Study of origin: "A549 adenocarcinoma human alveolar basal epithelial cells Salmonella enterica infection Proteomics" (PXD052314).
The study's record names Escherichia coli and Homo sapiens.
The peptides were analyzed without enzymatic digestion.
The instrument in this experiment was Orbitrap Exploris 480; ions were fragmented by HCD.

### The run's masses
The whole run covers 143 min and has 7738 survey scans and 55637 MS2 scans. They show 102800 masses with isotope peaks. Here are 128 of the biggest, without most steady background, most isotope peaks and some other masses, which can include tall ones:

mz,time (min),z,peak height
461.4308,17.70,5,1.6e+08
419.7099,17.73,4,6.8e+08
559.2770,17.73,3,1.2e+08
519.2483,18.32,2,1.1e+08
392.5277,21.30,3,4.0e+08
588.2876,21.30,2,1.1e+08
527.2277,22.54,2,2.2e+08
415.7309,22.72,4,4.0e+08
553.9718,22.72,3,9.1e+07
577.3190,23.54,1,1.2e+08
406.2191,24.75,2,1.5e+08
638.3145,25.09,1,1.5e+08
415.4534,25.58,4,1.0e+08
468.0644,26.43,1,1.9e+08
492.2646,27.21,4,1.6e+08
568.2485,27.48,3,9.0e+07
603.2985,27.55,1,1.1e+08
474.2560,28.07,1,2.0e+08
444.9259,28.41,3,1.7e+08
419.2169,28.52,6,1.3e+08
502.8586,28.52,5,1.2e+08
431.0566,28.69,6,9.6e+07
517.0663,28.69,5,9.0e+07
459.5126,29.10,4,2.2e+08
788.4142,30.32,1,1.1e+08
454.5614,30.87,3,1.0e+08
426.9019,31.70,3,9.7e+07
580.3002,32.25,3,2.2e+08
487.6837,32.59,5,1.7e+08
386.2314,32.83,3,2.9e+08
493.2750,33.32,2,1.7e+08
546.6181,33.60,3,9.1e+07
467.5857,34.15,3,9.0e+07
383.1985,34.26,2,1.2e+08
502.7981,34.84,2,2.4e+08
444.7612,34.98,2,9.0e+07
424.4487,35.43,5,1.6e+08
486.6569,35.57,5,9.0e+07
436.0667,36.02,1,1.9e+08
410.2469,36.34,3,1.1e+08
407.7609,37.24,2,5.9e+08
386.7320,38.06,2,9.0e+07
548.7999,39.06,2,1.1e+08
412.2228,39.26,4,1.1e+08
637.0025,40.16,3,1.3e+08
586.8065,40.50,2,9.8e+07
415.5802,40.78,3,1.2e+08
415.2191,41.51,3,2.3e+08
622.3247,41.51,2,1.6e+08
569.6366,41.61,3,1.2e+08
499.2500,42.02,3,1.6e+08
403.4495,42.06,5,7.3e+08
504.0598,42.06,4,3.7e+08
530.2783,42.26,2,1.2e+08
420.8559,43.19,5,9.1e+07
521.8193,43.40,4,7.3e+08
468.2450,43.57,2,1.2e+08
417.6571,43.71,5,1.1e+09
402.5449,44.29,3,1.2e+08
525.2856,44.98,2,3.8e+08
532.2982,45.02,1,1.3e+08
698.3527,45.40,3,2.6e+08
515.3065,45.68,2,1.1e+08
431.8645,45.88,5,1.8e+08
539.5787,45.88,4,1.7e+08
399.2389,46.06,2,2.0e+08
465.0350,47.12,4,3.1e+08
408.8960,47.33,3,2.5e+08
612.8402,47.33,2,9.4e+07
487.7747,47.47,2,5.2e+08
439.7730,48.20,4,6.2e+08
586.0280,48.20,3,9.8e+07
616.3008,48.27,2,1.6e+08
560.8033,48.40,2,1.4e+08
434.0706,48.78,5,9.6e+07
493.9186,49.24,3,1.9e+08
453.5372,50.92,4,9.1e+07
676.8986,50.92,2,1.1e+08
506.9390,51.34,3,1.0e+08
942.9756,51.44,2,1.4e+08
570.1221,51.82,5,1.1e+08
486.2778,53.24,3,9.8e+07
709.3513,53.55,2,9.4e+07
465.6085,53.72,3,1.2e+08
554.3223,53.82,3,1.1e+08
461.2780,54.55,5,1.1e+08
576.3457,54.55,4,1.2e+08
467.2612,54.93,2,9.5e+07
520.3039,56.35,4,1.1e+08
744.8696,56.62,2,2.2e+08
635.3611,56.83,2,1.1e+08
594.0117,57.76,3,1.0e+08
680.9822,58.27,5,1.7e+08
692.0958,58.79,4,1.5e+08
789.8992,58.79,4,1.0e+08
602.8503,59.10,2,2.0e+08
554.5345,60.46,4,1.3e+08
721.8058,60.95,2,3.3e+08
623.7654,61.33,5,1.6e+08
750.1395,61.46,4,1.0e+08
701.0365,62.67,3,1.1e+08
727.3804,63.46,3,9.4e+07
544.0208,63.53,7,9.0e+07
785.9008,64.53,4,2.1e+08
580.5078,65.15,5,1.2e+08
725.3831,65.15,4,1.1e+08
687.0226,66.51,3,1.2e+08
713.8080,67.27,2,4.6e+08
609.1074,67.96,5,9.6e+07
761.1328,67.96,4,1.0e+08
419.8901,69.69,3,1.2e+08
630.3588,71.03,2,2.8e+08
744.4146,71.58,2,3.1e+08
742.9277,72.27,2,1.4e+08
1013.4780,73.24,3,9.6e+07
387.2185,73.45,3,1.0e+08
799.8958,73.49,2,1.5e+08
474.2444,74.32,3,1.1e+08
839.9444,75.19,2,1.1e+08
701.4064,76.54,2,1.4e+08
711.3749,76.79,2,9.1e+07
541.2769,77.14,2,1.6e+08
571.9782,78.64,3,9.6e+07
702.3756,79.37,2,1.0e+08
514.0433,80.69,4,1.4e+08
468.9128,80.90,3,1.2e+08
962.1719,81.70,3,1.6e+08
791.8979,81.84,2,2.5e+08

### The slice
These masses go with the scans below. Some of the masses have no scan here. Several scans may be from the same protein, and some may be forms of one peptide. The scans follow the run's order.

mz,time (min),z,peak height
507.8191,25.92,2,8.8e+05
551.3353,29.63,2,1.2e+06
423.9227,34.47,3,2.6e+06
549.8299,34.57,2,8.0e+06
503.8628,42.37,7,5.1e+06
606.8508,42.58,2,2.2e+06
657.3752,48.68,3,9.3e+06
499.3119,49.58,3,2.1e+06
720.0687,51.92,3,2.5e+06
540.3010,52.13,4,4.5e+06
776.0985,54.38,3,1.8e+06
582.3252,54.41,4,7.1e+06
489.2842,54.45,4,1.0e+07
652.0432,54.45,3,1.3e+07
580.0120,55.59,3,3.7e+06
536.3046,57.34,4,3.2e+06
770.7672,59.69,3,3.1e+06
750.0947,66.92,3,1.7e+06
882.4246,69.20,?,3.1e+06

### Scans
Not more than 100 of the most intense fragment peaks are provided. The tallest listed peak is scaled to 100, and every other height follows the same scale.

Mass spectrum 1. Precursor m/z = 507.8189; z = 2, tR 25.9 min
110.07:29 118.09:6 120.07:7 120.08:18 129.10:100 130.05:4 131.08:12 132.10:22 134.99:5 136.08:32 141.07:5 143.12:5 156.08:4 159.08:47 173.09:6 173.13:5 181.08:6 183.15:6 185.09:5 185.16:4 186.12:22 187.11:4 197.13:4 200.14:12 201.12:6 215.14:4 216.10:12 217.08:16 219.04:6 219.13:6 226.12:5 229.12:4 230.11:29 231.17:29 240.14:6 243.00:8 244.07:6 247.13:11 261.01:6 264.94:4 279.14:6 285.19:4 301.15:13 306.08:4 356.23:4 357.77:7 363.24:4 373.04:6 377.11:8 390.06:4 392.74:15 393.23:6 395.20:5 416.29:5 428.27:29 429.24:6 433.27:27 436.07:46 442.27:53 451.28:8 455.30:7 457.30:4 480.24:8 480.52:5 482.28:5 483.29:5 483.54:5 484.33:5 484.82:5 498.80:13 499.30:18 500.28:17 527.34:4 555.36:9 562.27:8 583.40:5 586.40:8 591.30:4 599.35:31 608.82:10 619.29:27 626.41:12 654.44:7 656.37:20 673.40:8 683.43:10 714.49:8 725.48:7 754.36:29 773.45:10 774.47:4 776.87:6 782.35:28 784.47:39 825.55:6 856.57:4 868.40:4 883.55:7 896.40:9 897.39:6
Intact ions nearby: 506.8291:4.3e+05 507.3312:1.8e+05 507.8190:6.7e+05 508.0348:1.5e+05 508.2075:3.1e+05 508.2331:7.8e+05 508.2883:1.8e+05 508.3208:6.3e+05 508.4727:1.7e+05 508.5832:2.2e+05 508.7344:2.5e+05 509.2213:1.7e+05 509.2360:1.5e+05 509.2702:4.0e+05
Match: TGAAKAVGKVI (0.50); alternatively TGAAKAVGKVL (0.50)
Source protein: Glyceraldehyde-3-phosphate dehydrogenase (GAPDH, P04406) (or a close relative)
Peaks accounted for, assuming the first: 131.08 is a2; 132.10 is y1; 141.07 is b2-H2O; 159.08 is b2; 230.11 is b3; 231.17 is y2; 285.19 is internal VGK; 301.15 is b4; 356.23 is internal KAVG; 392.74 is b9²⁺; 416.29 is y4; 433.27 is b10-H2O²⁺; 442.27 is b10²⁺; 482.28 is b6-H2O; 500.28 is b6; 586.40 is y6; 599.35 is b7; 656.37 is b8; 714.49 is y7; 784.47 is b9; 856.57 is y9

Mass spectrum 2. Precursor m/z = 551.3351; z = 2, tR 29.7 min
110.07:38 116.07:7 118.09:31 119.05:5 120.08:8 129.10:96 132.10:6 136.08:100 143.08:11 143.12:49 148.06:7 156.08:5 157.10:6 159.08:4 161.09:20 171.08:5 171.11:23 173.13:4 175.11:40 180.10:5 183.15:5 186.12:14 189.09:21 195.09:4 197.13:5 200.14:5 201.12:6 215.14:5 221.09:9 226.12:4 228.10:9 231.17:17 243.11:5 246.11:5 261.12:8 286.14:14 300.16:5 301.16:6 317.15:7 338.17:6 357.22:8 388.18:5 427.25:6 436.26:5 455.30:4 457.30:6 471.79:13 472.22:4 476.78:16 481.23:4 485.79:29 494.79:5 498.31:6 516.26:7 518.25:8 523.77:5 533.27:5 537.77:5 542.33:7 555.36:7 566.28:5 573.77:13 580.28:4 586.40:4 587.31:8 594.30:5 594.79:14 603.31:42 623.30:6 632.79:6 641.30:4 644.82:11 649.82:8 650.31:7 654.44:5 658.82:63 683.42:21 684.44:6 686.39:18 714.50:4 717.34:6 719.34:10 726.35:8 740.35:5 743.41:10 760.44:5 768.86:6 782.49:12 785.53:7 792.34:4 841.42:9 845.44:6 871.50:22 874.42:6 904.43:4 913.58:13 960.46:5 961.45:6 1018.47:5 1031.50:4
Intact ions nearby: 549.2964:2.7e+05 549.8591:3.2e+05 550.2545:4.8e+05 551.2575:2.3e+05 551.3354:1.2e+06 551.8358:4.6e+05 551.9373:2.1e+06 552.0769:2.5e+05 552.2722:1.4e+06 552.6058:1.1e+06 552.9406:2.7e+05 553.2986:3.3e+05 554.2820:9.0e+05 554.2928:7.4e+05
Match: STGAAKAVGKVI (0.50); alternatively STGAAKAVGKVL (0.50)
Source protein: Glyceraldehyde-3-phosphate dehydrogenase (GAPDH, P04406) (or a close relative)
Peaks accounted for, assuming the first: 132.10 is y1; 161.09 is a2; 171.08 is b2-H2O; 189.09 is b2; 228.10 is b3-H2O; 231.17 is y2; 246.11 is b3; 317.15 is b4; 388.18 is b5; 427.25 is b10-H2O²⁺; 436.26 is b10²⁺; 457.30 is y10²⁺; 476.78 is b11-H2O²⁺; 485.79 is b11²⁺; 542.33 is precursor-H2O²⁺; 586.40 is y6; 587.31 is b7; 686.39 is b8; 714.50 is y7; 743.41 is b9; 785.53 is y8; 871.50 is b10; 913.58 is y10

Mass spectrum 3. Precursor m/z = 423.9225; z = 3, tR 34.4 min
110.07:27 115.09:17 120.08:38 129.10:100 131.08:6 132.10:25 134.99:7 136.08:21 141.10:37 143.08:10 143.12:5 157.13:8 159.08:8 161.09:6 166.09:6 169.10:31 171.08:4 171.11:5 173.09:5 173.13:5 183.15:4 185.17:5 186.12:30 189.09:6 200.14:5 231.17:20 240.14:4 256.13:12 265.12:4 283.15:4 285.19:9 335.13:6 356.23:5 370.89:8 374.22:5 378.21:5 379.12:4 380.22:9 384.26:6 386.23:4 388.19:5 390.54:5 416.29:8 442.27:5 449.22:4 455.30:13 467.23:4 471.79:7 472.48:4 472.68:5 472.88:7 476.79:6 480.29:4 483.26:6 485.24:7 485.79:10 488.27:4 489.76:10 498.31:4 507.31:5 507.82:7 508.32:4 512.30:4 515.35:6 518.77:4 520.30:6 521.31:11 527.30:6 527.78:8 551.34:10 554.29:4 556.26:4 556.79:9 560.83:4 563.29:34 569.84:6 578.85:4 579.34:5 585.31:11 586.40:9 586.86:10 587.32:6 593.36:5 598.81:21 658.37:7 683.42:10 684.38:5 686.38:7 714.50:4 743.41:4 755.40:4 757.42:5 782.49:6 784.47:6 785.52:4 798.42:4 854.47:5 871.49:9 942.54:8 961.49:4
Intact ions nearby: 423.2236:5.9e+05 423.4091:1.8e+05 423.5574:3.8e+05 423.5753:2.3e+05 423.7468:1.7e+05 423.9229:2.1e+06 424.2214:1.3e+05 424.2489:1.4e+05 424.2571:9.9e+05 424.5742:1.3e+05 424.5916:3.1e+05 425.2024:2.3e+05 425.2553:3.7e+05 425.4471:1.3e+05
Match: PASTGAAKAVGKVI (0.99)
Source protein: Glyceraldehyde-3-phosphate dehydrogenase (GAPDH, P04406)
Peaks accounted for: 132.10 is y1; 141.10 is a2; 169.10 is b2; 231.17 is y2; 256.13 is b3; 285.19 is internal VGK; 378.21 is b9²⁺; 384.26 is internal VGKV; 416.29 is y4; 467.23 is b6-H2O; 485.24 is b6; 507.82 is y11²⁺; 515.35 is y5; 520.30 is b12²⁺; 551.34 is y12²⁺; 556.26 is b7; 560.83 is b13-H2O²⁺; 569.84 is b13²⁺; 586.40 is y6; 586.86 is y13²⁺; 714.50 is y7; 755.40 is b9; 785.52 is y8; 854.47 is b10

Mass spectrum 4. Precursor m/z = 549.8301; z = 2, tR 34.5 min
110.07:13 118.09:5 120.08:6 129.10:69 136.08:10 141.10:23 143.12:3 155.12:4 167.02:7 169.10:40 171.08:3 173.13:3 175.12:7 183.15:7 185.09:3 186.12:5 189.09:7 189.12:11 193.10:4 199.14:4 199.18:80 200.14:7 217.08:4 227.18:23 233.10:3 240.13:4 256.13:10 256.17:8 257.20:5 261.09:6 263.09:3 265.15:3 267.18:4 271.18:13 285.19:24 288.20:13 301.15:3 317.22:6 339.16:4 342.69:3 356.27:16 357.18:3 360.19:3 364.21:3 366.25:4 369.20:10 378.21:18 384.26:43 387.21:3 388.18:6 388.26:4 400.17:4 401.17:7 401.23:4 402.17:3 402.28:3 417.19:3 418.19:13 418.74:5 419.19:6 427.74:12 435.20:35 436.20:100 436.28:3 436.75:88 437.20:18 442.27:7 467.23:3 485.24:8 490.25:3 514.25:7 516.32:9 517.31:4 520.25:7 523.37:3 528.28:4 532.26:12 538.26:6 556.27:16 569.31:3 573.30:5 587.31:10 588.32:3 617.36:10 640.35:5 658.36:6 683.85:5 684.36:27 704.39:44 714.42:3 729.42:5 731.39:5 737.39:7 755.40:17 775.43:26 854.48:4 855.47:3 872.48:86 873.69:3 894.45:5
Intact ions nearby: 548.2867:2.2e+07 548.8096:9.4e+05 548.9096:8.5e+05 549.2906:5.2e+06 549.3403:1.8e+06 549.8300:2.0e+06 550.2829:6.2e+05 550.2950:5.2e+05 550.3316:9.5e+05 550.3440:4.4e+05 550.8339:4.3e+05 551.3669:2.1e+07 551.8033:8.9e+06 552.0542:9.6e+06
Match: IIPASTGAAKAV (0.99)
Source protein: Glyceraldehyde-3-phosphate dehydrogenase (GAPDH, P04406) (or a close relative)
Peaks accounted for: 118.09 is y1; 189.12 is y2; 199.18 is a2; 227.18 is b2; 256.13 is internal PAS; 271.18 is internal AAK; 301.15 is internal TGAA; 317.22 is y3; 357.18 is internal PAST; 388.26 is y4; 427.74 is y10-H2O²⁺; 436.75 is y10²⁺; 485.24 is internal PASTGA; 516.32 is y6; 617.36 is y7; 704.39 is y8; 775.43 is y9; 872.48 is y10

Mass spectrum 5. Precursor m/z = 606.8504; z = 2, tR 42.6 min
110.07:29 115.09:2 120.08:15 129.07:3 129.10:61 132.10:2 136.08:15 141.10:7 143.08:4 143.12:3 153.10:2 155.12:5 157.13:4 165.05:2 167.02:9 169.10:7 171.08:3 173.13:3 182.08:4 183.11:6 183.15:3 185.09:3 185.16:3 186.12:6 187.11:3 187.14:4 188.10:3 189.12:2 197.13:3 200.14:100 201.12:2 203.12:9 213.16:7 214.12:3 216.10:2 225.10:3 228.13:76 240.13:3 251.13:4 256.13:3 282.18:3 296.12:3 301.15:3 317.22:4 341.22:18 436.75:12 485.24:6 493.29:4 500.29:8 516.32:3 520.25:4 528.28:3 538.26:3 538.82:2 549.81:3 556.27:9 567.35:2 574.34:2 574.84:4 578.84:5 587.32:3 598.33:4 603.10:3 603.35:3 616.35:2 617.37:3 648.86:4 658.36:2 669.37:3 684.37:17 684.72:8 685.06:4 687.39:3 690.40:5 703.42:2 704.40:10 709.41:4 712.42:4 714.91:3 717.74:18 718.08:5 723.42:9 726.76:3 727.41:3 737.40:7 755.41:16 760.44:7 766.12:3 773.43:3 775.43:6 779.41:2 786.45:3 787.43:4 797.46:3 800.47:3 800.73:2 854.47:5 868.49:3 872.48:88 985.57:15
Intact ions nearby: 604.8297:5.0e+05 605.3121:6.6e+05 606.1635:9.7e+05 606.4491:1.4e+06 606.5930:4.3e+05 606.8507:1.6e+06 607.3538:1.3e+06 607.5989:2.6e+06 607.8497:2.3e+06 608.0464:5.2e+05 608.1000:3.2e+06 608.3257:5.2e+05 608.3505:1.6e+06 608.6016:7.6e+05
Relative to scan 4, this peptide measures about 114.04 Da heavier. Recurring here: scan 4's y2, y3, y6, y7, y8, y9, y10 and y10²⁺. Moved by the same mass: scan 4's b2 to 341.22 (b3 here).
Match: NIIPASTGAAKAV (0.99)
Source protein: Glyceraldehyde-3-phosphate dehydrogenase (GAPDH, P04406) (or a close relative)
Peaks accounted for: 115.09 is internal AA-CO; 129.07 is internal GA; 141.10 is internal PA-CO; 143.08 is internal AA; 169.10 is internal PA; 189.12 is y2; 200.14 is a2; 228.13 is b2; 256.13 is internal PAS; 282.18 is internal IPA; 301.15 is internal TGAA; 317.22 is y3; 341.22 is b3; 436.75 is y10²⁺; 485.24 is internal PASTGA; 493.29 is y11²⁺; 516.32 is y6; 617.37 is y7; 704.40 is y8; 775.43 is y9; 854.47 is y10-H2O; 872.48 is y10; 985.57 is y11

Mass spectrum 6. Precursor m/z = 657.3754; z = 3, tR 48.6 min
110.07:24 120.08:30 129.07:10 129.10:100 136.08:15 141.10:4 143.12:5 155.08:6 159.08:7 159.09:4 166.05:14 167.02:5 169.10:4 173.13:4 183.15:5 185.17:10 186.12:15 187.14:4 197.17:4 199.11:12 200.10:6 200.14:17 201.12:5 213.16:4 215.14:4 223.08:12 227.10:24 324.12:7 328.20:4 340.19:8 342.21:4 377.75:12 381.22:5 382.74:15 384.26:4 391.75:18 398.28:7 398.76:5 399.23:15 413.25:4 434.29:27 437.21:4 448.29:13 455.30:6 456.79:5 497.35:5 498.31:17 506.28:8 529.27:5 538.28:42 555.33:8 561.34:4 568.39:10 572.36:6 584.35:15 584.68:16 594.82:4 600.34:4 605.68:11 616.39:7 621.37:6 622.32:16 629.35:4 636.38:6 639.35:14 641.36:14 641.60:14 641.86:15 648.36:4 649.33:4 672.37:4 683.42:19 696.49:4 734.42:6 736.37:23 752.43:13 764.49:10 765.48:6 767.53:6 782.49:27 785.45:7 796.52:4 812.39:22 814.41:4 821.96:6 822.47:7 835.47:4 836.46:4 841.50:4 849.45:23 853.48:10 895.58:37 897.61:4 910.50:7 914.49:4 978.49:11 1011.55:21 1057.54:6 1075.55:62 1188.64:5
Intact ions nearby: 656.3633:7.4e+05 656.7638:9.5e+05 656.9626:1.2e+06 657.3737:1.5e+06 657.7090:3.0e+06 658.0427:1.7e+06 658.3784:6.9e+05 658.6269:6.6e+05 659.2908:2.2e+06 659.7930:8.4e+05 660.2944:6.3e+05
Match: GAAKAVGKVIPELNGKLTGM[Oxidation] (0.50); alternatively GAAKAVGKVLPELNGKLTGM[Oxidation] (0.50)
Source protein: Glyceraldehyde-3-phosphate dehydrogenase (GAPDH, P04406) (or a close relative)
Peaks accounted for, assuming the first: 129.07 is b2; 159.08 is y2-CH4SO; 166.05 is y1; 200.10 is b3; 223.08 is y2; 324.12 is y3; 328.20 is b4; 340.19 is internal IPE; 342.21 is b8²⁺; 381.22 is b5-H2O; 382.74 is b9-H2O²⁺; 384.26 is internal VGKV; 391.75 is b9²⁺; 398.28 is internal GKVI; 399.23 is b5; 413.25 is internal LNGK; 437.21 is y4; 448.29 is b10²⁺; 498.31 is b6; 506.28 is y10-CH4SO²⁺; 529.27 is y10-H2O²⁺; 538.28 is y10²⁺; 555.33 is b7; 561.34 is b12²⁺; 594.82 is y11²⁺; 622.32 is y6; 639.35 is internal PELNGK; 672.37 is y7-CH4SO; 683.42 is b8; 736.37 is y7; 764.49 is b9-H2O; 782.49 is b9; 785.45 is y8-CH4SO; 821.96 is y16²⁺; 849.45 is y8; 895.58 is b10; 978.49 is y9; 1011.55 is y10-CH4SO; 1057.54 is y10-H2O; 1075.55 is y10; 1188.64 is y11

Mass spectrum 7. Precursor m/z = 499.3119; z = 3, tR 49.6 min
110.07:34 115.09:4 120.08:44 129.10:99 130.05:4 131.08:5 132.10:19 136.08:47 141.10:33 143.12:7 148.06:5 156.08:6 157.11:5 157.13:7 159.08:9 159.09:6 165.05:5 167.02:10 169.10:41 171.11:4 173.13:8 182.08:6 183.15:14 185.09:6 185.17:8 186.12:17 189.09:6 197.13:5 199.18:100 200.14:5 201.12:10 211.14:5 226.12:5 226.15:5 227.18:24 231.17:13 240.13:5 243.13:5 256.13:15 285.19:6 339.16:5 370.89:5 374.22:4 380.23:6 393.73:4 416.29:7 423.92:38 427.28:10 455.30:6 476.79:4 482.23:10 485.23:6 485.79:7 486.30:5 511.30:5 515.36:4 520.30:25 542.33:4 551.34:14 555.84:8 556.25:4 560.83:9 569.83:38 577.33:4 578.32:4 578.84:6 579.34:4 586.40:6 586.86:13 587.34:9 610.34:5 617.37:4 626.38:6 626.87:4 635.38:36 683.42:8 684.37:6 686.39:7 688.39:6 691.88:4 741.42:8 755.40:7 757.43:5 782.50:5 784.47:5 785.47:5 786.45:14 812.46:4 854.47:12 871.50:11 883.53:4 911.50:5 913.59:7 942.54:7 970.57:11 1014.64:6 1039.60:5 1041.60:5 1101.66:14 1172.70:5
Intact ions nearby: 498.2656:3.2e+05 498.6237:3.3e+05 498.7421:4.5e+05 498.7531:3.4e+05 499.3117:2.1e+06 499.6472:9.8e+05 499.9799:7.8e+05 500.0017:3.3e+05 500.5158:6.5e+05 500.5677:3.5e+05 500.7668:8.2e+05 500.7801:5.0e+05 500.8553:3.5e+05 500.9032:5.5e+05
Against scan 3, this peptide measures about 226.17 Da heavier. Shared peaks include that scan's y1, y2, y4, y5, y12²⁺ and y13²⁺.
Match: IIPASTGAAKAVGKVI (0.99)
Source protein: Glyceraldehyde-3-phosphate dehydrogenase (GAPDH, P04406)
Peaks accounted for: 132.10 is y1; 199.18 is a2; 227.18 is b2; 231.17 is y2; 256.13 is internal PAS; 285.19 is internal VGK; 416.29 is y4; 423.92 is y14³⁺; 515.36 is y5; 542.33 is y12-H2O²⁺; 551.34 is y12²⁺; 560.83 is b13-NH3²⁺; 586.86 is y13²⁺; 626.87 is y14-NH3²⁺; 635.38 is y14²⁺; 913.59 is y10; 1014.64 is y11; 1101.66 is y12; 1172.70 is y13

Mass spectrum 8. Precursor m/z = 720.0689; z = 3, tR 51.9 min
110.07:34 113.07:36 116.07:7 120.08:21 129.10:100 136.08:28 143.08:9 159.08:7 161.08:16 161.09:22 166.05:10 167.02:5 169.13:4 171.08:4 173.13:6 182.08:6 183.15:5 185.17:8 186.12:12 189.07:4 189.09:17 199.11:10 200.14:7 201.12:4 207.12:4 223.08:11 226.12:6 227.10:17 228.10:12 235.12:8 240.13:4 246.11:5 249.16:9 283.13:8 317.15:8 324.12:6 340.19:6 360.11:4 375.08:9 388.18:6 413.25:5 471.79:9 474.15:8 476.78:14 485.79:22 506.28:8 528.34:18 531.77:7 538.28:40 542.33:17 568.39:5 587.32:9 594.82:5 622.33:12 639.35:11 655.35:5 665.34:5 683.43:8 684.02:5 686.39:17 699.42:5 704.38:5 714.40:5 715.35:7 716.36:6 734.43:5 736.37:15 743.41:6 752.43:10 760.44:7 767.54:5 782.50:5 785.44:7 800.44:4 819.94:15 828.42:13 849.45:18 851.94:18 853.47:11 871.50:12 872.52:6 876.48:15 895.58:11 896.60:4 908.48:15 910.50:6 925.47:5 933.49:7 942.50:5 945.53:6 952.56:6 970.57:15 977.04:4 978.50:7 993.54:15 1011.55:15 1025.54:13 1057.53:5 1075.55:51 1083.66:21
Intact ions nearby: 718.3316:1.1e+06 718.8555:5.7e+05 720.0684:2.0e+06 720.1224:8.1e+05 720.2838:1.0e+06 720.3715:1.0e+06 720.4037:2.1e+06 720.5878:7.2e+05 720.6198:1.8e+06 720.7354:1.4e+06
Match: STGAAKAVGKVIPELNGKLTGM[Oxidation] (0.50); alternatively STGAAKAVGKVLPELNGKLTGM[Oxidation] (0.50)
Source protein: Glyceraldehyde-3-phosphate dehydrogenase (GAPDH, P04406) (or a close relative)
Peaks accounted for, assuming the first: 159.08 is y2-CH4SO; 161.09 is a2; 166.05 is y1; 171.08 is b2-H2O; 189.09 is b2; 223.08 is y2; 228.10 is b3-H2O; 246.11 is b3; 317.15 is b4; 324.12 is y3; 340.19 is internal IPE; 388.18 is b5; 413.25 is internal LNGK; 476.78 is b11-H2O²⁺; 485.79 is b11²⁺; 506.28 is y10-CH4SO²⁺; 538.28 is y10²⁺; 542.33 is b12²⁺; 594.82 is y11²⁺; 622.33 is y6; 639.35 is internal PELNGK; 686.39 is b8; 714.40 is precursor-NH3³⁺; 736.37 is y7; 743.41 is b9; 760.44 is b16-NH3²⁺; 849.45 is y8; 871.50 is b10; 952.56 is b11-H2O; 970.57 is b11; 977.04 is y20-NH3²⁺; 978.50 is y9; 1011.55 is y10-CH4SO; 1057.53 is y10-H2O; 1075.55 is y10; 1083.66 is b12

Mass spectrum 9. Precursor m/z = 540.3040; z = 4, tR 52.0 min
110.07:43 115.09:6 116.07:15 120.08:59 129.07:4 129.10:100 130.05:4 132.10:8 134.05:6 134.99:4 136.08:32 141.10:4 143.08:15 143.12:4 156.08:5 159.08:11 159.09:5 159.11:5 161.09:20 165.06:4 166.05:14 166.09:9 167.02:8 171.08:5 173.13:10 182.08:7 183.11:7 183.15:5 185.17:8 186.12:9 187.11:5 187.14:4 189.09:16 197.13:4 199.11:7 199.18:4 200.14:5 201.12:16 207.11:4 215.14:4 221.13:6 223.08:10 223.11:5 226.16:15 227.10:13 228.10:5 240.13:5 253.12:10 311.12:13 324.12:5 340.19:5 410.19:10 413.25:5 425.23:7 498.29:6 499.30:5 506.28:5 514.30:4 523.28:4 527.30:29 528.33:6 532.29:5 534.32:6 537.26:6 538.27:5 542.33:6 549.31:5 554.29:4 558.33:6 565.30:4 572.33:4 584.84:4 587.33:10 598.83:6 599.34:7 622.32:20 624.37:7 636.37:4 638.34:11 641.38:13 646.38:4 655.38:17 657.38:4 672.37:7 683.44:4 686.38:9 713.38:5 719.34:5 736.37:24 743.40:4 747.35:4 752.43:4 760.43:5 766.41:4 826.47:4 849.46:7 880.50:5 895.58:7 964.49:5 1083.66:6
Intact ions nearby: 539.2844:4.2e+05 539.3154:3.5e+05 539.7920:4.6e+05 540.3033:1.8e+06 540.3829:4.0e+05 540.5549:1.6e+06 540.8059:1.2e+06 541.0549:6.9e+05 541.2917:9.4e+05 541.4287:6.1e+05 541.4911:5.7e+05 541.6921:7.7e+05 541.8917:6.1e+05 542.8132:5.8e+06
Match: STGAAKAVGKVIPELNGKLTGM[Oxidation] (0.50); alternatively STGAAKAVGKVLPELNGKLTGM[Oxidation] (0.50)
Source protein: Glyceraldehyde-3-phosphate dehydrogenase (GAPDH, P04406) (or a close relative)
Peaks accounted for, assuming the first: 159.08 is y2-CH4SO; 161.09 is a2; 166.05 is y1; 171.08 is b2-H2O; 189.09 is b2; 223.08 is y2; 228.10 is b3-H2O; 324.12 is y3; 340.19 is internal IPE; 413.25 is internal LNGK; 425.23 is y8²⁺; 506.28 is y10-CH4SO²⁺; 538.27 is y10²⁺; 542.33 is b12²⁺; 558.33 is y6-CH4SO; 565.30 is y5; 622.32 is y6; 646.38 is b14-H2O²⁺; 655.38 is b14²⁺; 657.38 is y20³⁺; 672.37 is y7-CH4SO; 686.38 is b8; 719.34 is y7-NH3; 736.37 is y7; 743.40 is b9; 760.43 is b16-NH3²⁺; 849.46 is y8; 1083.66 is b12

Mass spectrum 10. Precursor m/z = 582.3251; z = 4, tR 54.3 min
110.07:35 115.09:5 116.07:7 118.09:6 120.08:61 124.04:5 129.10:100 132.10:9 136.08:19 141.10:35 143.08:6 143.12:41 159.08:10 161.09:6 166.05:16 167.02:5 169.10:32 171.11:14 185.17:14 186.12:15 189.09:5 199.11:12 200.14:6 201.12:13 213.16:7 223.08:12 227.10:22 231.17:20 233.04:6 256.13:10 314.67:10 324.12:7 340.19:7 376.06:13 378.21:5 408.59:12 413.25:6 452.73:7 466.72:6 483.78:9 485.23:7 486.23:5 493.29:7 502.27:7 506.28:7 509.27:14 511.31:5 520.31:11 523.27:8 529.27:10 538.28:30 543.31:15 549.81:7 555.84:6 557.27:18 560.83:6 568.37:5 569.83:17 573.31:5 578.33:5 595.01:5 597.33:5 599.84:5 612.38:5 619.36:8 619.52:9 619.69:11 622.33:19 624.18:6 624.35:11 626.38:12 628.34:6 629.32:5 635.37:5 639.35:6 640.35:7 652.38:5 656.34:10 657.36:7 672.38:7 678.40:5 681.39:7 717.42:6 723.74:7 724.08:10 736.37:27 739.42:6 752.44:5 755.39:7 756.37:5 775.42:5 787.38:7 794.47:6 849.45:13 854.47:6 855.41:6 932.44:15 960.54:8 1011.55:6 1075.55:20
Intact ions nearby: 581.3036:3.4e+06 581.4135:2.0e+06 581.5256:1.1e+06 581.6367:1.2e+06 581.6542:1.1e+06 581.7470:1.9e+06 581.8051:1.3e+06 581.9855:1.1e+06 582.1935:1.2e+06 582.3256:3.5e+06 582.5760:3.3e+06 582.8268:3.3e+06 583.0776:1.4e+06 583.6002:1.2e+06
Compared with scan 3, this peptide measures about 1056.53 Da heavier. Shared peaks include scan 3's b2, b3, b6, b9²⁺, b10, b12²⁺ and b13²⁺.
Match: PASTGAAKAVGKVIPELNGKLTGM[Oxidation] (0.99)
Source protein: Glyceraldehyde-3-phosphate dehydrogenase (GAPDH, P04406)
Peaks accounted for: 141.10 is a2; 159.08 is y2-CH4SO; 166.05 is y1; 169.10 is b2; 223.08 is y2; 256.13 is b3; 324.12 is y3; 340.19 is internal IPE; 378.21 is b9²⁺; 413.25 is internal LNGK; 485.23 is b6; 493.29 is b16³⁺; 506.28 is y10-CH4SO²⁺; 520.31 is b12²⁺; 529.27 is y10-H2O²⁺; 538.28 is y10²⁺; 560.83 is b13-H2O²⁺; 569.83 is b13²⁺; 622.33 is y6; 626.38 is b14²⁺; 639.35 is internal PELNGK; 736.37 is y7; 739.42 is b16²⁺; 849.45 is y8; 854.47 is b10; 1011.55 is y10-CH4SO; 1075.55 is y10

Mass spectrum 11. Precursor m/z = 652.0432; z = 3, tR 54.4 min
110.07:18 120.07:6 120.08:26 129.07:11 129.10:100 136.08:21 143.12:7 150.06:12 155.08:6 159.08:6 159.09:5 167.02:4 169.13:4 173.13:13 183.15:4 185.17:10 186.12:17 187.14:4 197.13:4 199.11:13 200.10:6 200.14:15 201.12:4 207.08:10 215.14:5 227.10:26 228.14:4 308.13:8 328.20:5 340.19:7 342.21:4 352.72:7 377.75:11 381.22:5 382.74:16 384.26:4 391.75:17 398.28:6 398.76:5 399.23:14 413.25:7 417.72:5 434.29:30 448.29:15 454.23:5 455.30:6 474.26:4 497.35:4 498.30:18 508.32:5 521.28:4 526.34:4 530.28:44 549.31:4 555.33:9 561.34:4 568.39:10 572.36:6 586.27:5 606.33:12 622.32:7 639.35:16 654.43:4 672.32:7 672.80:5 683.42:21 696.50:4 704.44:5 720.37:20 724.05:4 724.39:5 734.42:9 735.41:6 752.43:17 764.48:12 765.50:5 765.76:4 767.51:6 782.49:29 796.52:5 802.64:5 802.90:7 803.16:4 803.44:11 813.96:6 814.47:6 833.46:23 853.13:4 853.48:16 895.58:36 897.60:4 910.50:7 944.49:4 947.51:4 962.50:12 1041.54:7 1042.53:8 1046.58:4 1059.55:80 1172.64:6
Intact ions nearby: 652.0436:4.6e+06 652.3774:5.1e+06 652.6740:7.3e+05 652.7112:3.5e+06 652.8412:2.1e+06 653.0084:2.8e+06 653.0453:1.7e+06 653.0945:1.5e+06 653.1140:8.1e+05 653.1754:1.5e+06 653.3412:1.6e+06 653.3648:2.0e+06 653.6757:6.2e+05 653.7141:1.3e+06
Match: GAAKAVGKVIPELNGKLTGM (0.50); alternatively GAAKAVGKVLPELNGKLTGM (0.50)
Source protein: Glyceraldehyde-3-phosphate dehydrogenase (GAPDH, P04406) (or a close relative)
Peaks accounted for, assuming the first: 129.07 is b2; 150.06 is y1; 159.08 is internal TG; 186.12 is internal GK; 187.14 is internal LT-CO; 197.13 is internal LT-H2O; 199.11 is internal PE-CO; 200.10 is b3; 200.14 is internal AK; 207.08 is y2; 215.14 is internal LT; 227.10 is internal PE; 228.14 is internal LN; 308.13 is y3; 328.20 is b4; 340.19 is internal IPE; 342.21 is b8²⁺; 381.22 is b5-H2O; 382.74 is b9-H2O²⁺; 384.26 is internal VGKV; 391.75 is b9²⁺; 398.28 is internal GKVI; 399.23 is b5; 413.25 is internal LNGK; 448.29 is b10²⁺; 454.23 is internal PELN; 498.30 is b6; 521.28 is y10-H2O²⁺; 530.28 is y10²⁺; 549.31 is y5; 555.33 is b7; 561.34 is b12²⁺; 606.33 is y6; 639.35 is internal PELNGK; 683.42 is b8; 720.37 is y7; 764.48 is b9-H2O; 782.49 is b9; 813.96 is y16²⁺; 814.47 is y16²⁺+i; 833.46 is y8; 895.58 is b10; 944.49 is y9-H2O; 962.50 is y9; 1041.54 is y10-H2O; 1042.53 is y10-NH3; 1059.55 is y10; 1172.64 is y11

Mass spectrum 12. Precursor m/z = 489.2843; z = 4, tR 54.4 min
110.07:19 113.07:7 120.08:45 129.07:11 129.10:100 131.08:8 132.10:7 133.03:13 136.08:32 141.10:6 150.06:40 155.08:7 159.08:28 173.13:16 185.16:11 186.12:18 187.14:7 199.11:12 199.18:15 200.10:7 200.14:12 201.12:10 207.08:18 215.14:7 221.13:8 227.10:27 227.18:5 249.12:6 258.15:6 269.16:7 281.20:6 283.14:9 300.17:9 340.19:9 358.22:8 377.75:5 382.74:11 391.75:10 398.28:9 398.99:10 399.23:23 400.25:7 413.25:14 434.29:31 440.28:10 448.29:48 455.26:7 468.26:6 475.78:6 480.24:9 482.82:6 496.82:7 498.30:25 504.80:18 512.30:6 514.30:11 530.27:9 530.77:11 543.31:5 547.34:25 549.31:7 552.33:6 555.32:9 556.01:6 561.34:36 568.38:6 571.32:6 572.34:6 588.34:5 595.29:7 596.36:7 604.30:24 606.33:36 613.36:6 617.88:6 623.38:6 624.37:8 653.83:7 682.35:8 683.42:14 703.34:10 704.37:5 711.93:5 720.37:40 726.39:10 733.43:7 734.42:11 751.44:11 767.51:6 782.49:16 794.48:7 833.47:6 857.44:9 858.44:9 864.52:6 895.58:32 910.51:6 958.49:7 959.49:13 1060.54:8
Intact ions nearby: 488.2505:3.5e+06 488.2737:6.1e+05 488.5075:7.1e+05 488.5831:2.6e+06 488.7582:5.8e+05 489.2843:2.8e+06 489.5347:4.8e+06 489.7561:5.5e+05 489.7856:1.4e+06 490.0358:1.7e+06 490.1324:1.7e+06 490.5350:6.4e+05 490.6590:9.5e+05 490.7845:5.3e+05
Match: GAAKAVGKVIPELNGKLTGM (0.50); alternatively GAAKAVGKVLPELNGKLTGM (0.50)
Source protein: Glyceraldehyde-3-phosphate dehydrogenase (GAPDH, P04406) (or a close relative)
Peaks accounted for, assuming the first: 129.07 is b2; 150.06 is y1; 200.10 is b3; 207.08 is y2; 269.16 is b7-H2O²⁺; 300.17 is internal NGK; 340.19 is internal IPE; 382.74 is b9-H2O²⁺; 391.75 is b9²⁺; 398.28 is internal GKVI; 399.23 is b5; 413.25 is internal LNGK; 448.29 is b10²⁺; 496.82 is b11²⁺; 498.30 is b6; 549.31 is y5; 552.33 is b12-H2O²⁺; 555.32 is b7; 561.34 is b12²⁺; 606.33 is y6; 617.88 is b13²⁺; 683.42 is b8; 703.34 is y7-NH3; 720.37 is y7; 782.49 is b9; 895.58 is b10

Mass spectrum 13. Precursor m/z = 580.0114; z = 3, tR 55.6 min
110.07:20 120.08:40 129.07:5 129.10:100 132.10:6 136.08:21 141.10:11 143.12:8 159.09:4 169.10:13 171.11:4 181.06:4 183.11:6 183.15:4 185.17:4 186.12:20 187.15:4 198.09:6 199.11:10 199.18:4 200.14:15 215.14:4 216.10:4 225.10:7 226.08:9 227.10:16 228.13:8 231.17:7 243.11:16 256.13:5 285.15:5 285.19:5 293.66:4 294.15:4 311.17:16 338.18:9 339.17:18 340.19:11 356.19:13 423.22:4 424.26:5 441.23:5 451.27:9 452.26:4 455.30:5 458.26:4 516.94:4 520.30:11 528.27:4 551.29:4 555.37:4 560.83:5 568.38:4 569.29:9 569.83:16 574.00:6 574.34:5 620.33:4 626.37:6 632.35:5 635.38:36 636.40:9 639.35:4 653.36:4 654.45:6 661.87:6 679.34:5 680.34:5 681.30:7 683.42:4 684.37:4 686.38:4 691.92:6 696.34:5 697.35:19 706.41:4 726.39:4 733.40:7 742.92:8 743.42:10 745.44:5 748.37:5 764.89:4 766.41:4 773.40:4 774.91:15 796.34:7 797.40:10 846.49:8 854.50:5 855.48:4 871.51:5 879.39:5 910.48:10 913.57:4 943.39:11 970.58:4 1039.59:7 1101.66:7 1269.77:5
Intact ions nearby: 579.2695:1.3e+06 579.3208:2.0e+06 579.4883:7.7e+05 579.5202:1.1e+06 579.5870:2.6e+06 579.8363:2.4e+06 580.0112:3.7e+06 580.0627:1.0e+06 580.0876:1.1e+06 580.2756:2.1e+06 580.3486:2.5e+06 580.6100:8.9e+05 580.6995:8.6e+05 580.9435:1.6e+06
Compared with scan 7, this peptide measures about 242.10 Da heavier. The peaks in common include that scan's y1, y2, y10, y12 and y14²⁺.
Match: QNIIPASTGAAKAVGKVI (0.90)
Source protein: Glyceraldehyde-3-phosphate dehydrogenase (GAPDH, P04406)
Peaks accounted for: 132.10 is y1; 225.10 is b2-H2O; 226.08 is b2-NH3; 228.13 is internal AVG; 231.17 is y2; 243.11 is b2; 256.13 is internal PAS; 285.19 is internal VGK; 338.18 is b3-H2O; 339.17 is b3-NH3; 356.19 is b3; 451.27 is b4-H2O; 574.34 is precursor-NH3³⁺; 620.33 is b6-NH3; 626.37 is y14-H2O²⁺; 635.38 is y14²⁺; 653.36 is b14-NH3²⁺; 661.87 is b14²⁺; 691.92 is y15²⁺; 745.44 is b16-H2O²⁺; 913.57 is y10; 1101.66 is y12; 1269.77 is y14

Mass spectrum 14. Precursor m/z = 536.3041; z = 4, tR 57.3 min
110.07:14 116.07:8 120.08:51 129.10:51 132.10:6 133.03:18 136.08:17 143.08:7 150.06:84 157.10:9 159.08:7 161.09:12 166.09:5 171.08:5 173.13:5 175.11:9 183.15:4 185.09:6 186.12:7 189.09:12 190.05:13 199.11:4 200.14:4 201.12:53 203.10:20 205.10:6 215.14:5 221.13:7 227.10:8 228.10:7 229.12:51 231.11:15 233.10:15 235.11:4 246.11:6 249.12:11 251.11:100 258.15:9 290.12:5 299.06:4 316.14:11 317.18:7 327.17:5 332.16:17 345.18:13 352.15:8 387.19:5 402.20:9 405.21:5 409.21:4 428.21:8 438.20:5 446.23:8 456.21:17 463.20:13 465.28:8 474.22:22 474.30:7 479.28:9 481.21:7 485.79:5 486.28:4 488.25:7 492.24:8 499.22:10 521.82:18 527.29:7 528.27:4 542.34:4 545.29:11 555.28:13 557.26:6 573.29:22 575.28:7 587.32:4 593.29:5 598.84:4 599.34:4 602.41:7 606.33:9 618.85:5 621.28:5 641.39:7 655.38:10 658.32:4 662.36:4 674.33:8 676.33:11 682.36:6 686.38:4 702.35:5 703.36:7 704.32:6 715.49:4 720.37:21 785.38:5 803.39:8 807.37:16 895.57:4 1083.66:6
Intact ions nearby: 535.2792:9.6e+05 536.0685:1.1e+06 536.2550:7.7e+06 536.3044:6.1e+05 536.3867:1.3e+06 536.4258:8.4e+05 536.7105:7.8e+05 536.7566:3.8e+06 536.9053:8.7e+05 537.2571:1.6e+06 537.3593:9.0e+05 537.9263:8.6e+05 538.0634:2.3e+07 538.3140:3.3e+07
Match: STGAAKAVGKVIPELNGKLTGM (0.45); alternatively STGAAKAVGKVLPELNGKLTGM (0.45)
Source protein: Glyceraldehyde-3-phosphate dehydrogenase (GAPDH, P04406) (or a close relative)
Peaks accounted for, assuming the first: 150.06 is y1; 161.09 is a2; 171.08 is b2-H2O; 189.09 is b2; 228.10 is b3-H2O; 246.11 is b3; 290.12 is y3-H2O; 485.79 is b11²⁺; 486.28 is y14³⁺; 542.34 is b12²⁺; 587.32 is b7; 606.33 is y6; 655.38 is b14²⁺; 686.38 is b8; 720.37 is y7; 1083.66 is b12

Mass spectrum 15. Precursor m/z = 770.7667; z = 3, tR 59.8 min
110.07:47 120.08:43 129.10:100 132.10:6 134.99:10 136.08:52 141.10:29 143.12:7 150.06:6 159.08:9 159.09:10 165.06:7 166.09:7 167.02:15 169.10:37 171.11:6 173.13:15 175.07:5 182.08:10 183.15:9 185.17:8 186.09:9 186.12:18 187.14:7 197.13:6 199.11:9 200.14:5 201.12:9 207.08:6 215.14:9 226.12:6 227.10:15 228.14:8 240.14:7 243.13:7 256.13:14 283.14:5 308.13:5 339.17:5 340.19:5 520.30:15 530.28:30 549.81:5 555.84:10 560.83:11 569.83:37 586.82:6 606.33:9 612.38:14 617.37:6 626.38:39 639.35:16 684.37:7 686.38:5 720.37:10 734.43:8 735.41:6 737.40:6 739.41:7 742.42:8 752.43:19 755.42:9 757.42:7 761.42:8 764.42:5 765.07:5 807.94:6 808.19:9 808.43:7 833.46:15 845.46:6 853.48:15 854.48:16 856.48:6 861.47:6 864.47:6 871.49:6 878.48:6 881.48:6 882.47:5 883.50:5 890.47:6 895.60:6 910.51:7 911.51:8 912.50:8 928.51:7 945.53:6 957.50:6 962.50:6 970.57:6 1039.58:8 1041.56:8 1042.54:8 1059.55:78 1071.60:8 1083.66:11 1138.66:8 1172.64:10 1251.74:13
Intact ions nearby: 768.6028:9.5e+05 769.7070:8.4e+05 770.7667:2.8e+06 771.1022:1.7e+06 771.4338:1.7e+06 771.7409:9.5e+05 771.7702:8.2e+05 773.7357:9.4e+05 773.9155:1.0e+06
Against scan 10, the neutral mass is about 15.99 Da lighter. Shared peaks include scan 10's b2, b3, b10, b12²⁺, b13²⁺ and b14²⁺. Moved by the same mass: scan 10's y1 to 150.06, y2 to 207.08, y3 to 308.13, y6 to 606.33, y7 to 720.37.
Match: PASTGAAKAVGKVIPELNGKLTGM (0.99)
Source protein: Glyceraldehyde-3-phosphate dehydrogenase (GAPDH, P04406)
Peaks accounted for: 141.10 is a2; 150.06 is y1; 169.10 is b2; 207.08 is y2; 228.14 is a3; 256.13 is b3; 308.13 is y3; 339.17 is b4-H2O; 340.19 is internal IPE; 520.30 is b12²⁺; 530.28 is y10²⁺; 560.83 is b13-H2O²⁺; 569.83 is b13²⁺; 586.82 is y11²⁺; 606.33 is y6; 617.37 is b14-H2O²⁺; 626.38 is b14²⁺; 639.35 is internal PELNGK; 684.37 is b8; 720.37 is y7; 737.40 is b9-H2O; 755.42 is b9; 833.46 is y8; 854.48 is b10; 962.50 is y9; 1039.58 is b12; 1059.55 is y10; 1071.60 is y22²⁺; 1138.66 is b13; 1172.64 is y11; 1251.74 is b14

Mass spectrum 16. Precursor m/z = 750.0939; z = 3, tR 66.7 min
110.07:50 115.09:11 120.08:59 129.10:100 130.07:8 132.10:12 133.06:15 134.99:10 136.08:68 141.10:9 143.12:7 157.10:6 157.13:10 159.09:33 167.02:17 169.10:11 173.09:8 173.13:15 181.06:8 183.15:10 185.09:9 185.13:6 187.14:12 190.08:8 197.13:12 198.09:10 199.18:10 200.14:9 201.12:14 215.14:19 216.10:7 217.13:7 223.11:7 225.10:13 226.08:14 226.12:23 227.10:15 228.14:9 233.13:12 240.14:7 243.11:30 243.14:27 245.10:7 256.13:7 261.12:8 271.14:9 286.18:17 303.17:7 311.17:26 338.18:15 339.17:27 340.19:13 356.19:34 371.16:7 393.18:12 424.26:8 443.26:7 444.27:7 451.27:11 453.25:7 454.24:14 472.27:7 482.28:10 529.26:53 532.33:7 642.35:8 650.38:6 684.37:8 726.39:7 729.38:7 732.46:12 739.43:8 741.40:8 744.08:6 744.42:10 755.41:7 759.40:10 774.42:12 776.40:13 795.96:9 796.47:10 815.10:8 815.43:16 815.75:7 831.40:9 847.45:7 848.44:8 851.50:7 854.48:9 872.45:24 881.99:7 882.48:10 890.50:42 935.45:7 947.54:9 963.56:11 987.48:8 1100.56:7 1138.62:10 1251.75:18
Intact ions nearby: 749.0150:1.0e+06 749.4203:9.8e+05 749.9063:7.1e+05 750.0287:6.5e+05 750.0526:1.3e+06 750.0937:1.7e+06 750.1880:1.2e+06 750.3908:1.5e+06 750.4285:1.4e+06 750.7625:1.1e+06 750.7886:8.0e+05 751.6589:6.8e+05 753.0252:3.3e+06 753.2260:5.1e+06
Against scan 13, this peptide measures about 510.25 Da heavier. Recurring here: that scan's b2 and b3. Moved by the same mass, divided by the ion's charge: scan 13's y1 to 642.35 (y6 here), y14²⁺ to 890.50 (y19²⁺ here).
Match: QNIIPASTGAAKAVGKVIPELNG (0.90)
Source protein: Glyceraldehyde-3-phosphate dehydrogenase (GAPDH, P04406)
Peaks accounted for: 190.08 is y2; 225.10 is b2-H2O; 226.08 is b2-NH3; 228.14 is internal AVG; 243.11 is b2; 256.13 is internal PAS; 303.17 is y3; 338.18 is b3-H2O; 339.17 is b3-NH3; 356.19 is b3; 451.27 is b4-H2O; 529.26 is y5; 642.35 is y6; 744.42 is precursor-NH3³⁺; 851.50 is y8-H2O; 881.99 is y19-NH3²⁺; 890.50 is y19²⁺

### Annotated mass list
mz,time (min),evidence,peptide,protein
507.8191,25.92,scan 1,TGAAKAVGKVI (I or L uncertain),GAPDH (or a close relative)
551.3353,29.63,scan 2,STGAAKAVGKVI (I or L uncertain),GAPDH (or a close relative)
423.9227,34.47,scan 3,PASTGAAKAVGKVI,GAPDH
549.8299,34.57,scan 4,IIPASTGAAKAV,GAPDH (or a close relative)
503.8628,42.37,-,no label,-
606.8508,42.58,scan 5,NIIPASTGAAKAV,GAPDH (or a close relative)
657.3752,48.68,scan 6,GAAKAVGKVIPELNGKLTGM[Oxidation] (I or L uncertain),GAPDH (or a close relative)
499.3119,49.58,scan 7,IIPASTGAAKAVGKVI,GAPDH
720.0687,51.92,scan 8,STGAAKAVGKVIPELNGKLTGM[Oxidation] (I or L uncertain),GAPDH (or a close relative)
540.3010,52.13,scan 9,STGAAKAVGKVIPELNGKLTGM[Oxidation] (I or L uncertain),GAPDH (or a close relative)
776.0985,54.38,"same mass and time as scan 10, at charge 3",PASTGAAKAVGKVIPELNGKLTGM[Oxidation],GAPDH
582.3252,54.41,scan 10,PASTGAAKAVGKVIPELNGKLTGM[Oxidation],GAPDH
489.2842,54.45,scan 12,GAAKAVGKVIPELNGKLTGM (I or L uncertain),GAPDH (or a close relative)
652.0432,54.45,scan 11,GAAKAVGKVIPELNGKLTGM (I or L uncertain),GAPDH (or a close relative)
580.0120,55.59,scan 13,QNIIPASTGAAKAVGKVI,GAPDH
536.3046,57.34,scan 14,STGAAKAVGKVIPELNGKLTGM (I or L uncertain),GAPDH (or a close relative)
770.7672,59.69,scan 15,PASTGAAKAVGKVIPELNGKLTGM,GAPDH
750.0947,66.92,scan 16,QNIIPASTGAAKAVGKVIPELNG,GAPDH
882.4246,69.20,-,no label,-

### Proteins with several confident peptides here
- Scans 1, 2, 3, 4, 5, 6, 7, 8, 9, 10, 11, 12, 13, 14, 15 and 16: 11 peptides of Glyceraldehyde-3-phosphate dehydrogenase (GAPDH, P04406). These scans cover residues 204-231 of its 335 residues. 6 of the peptides could also come from a close relative.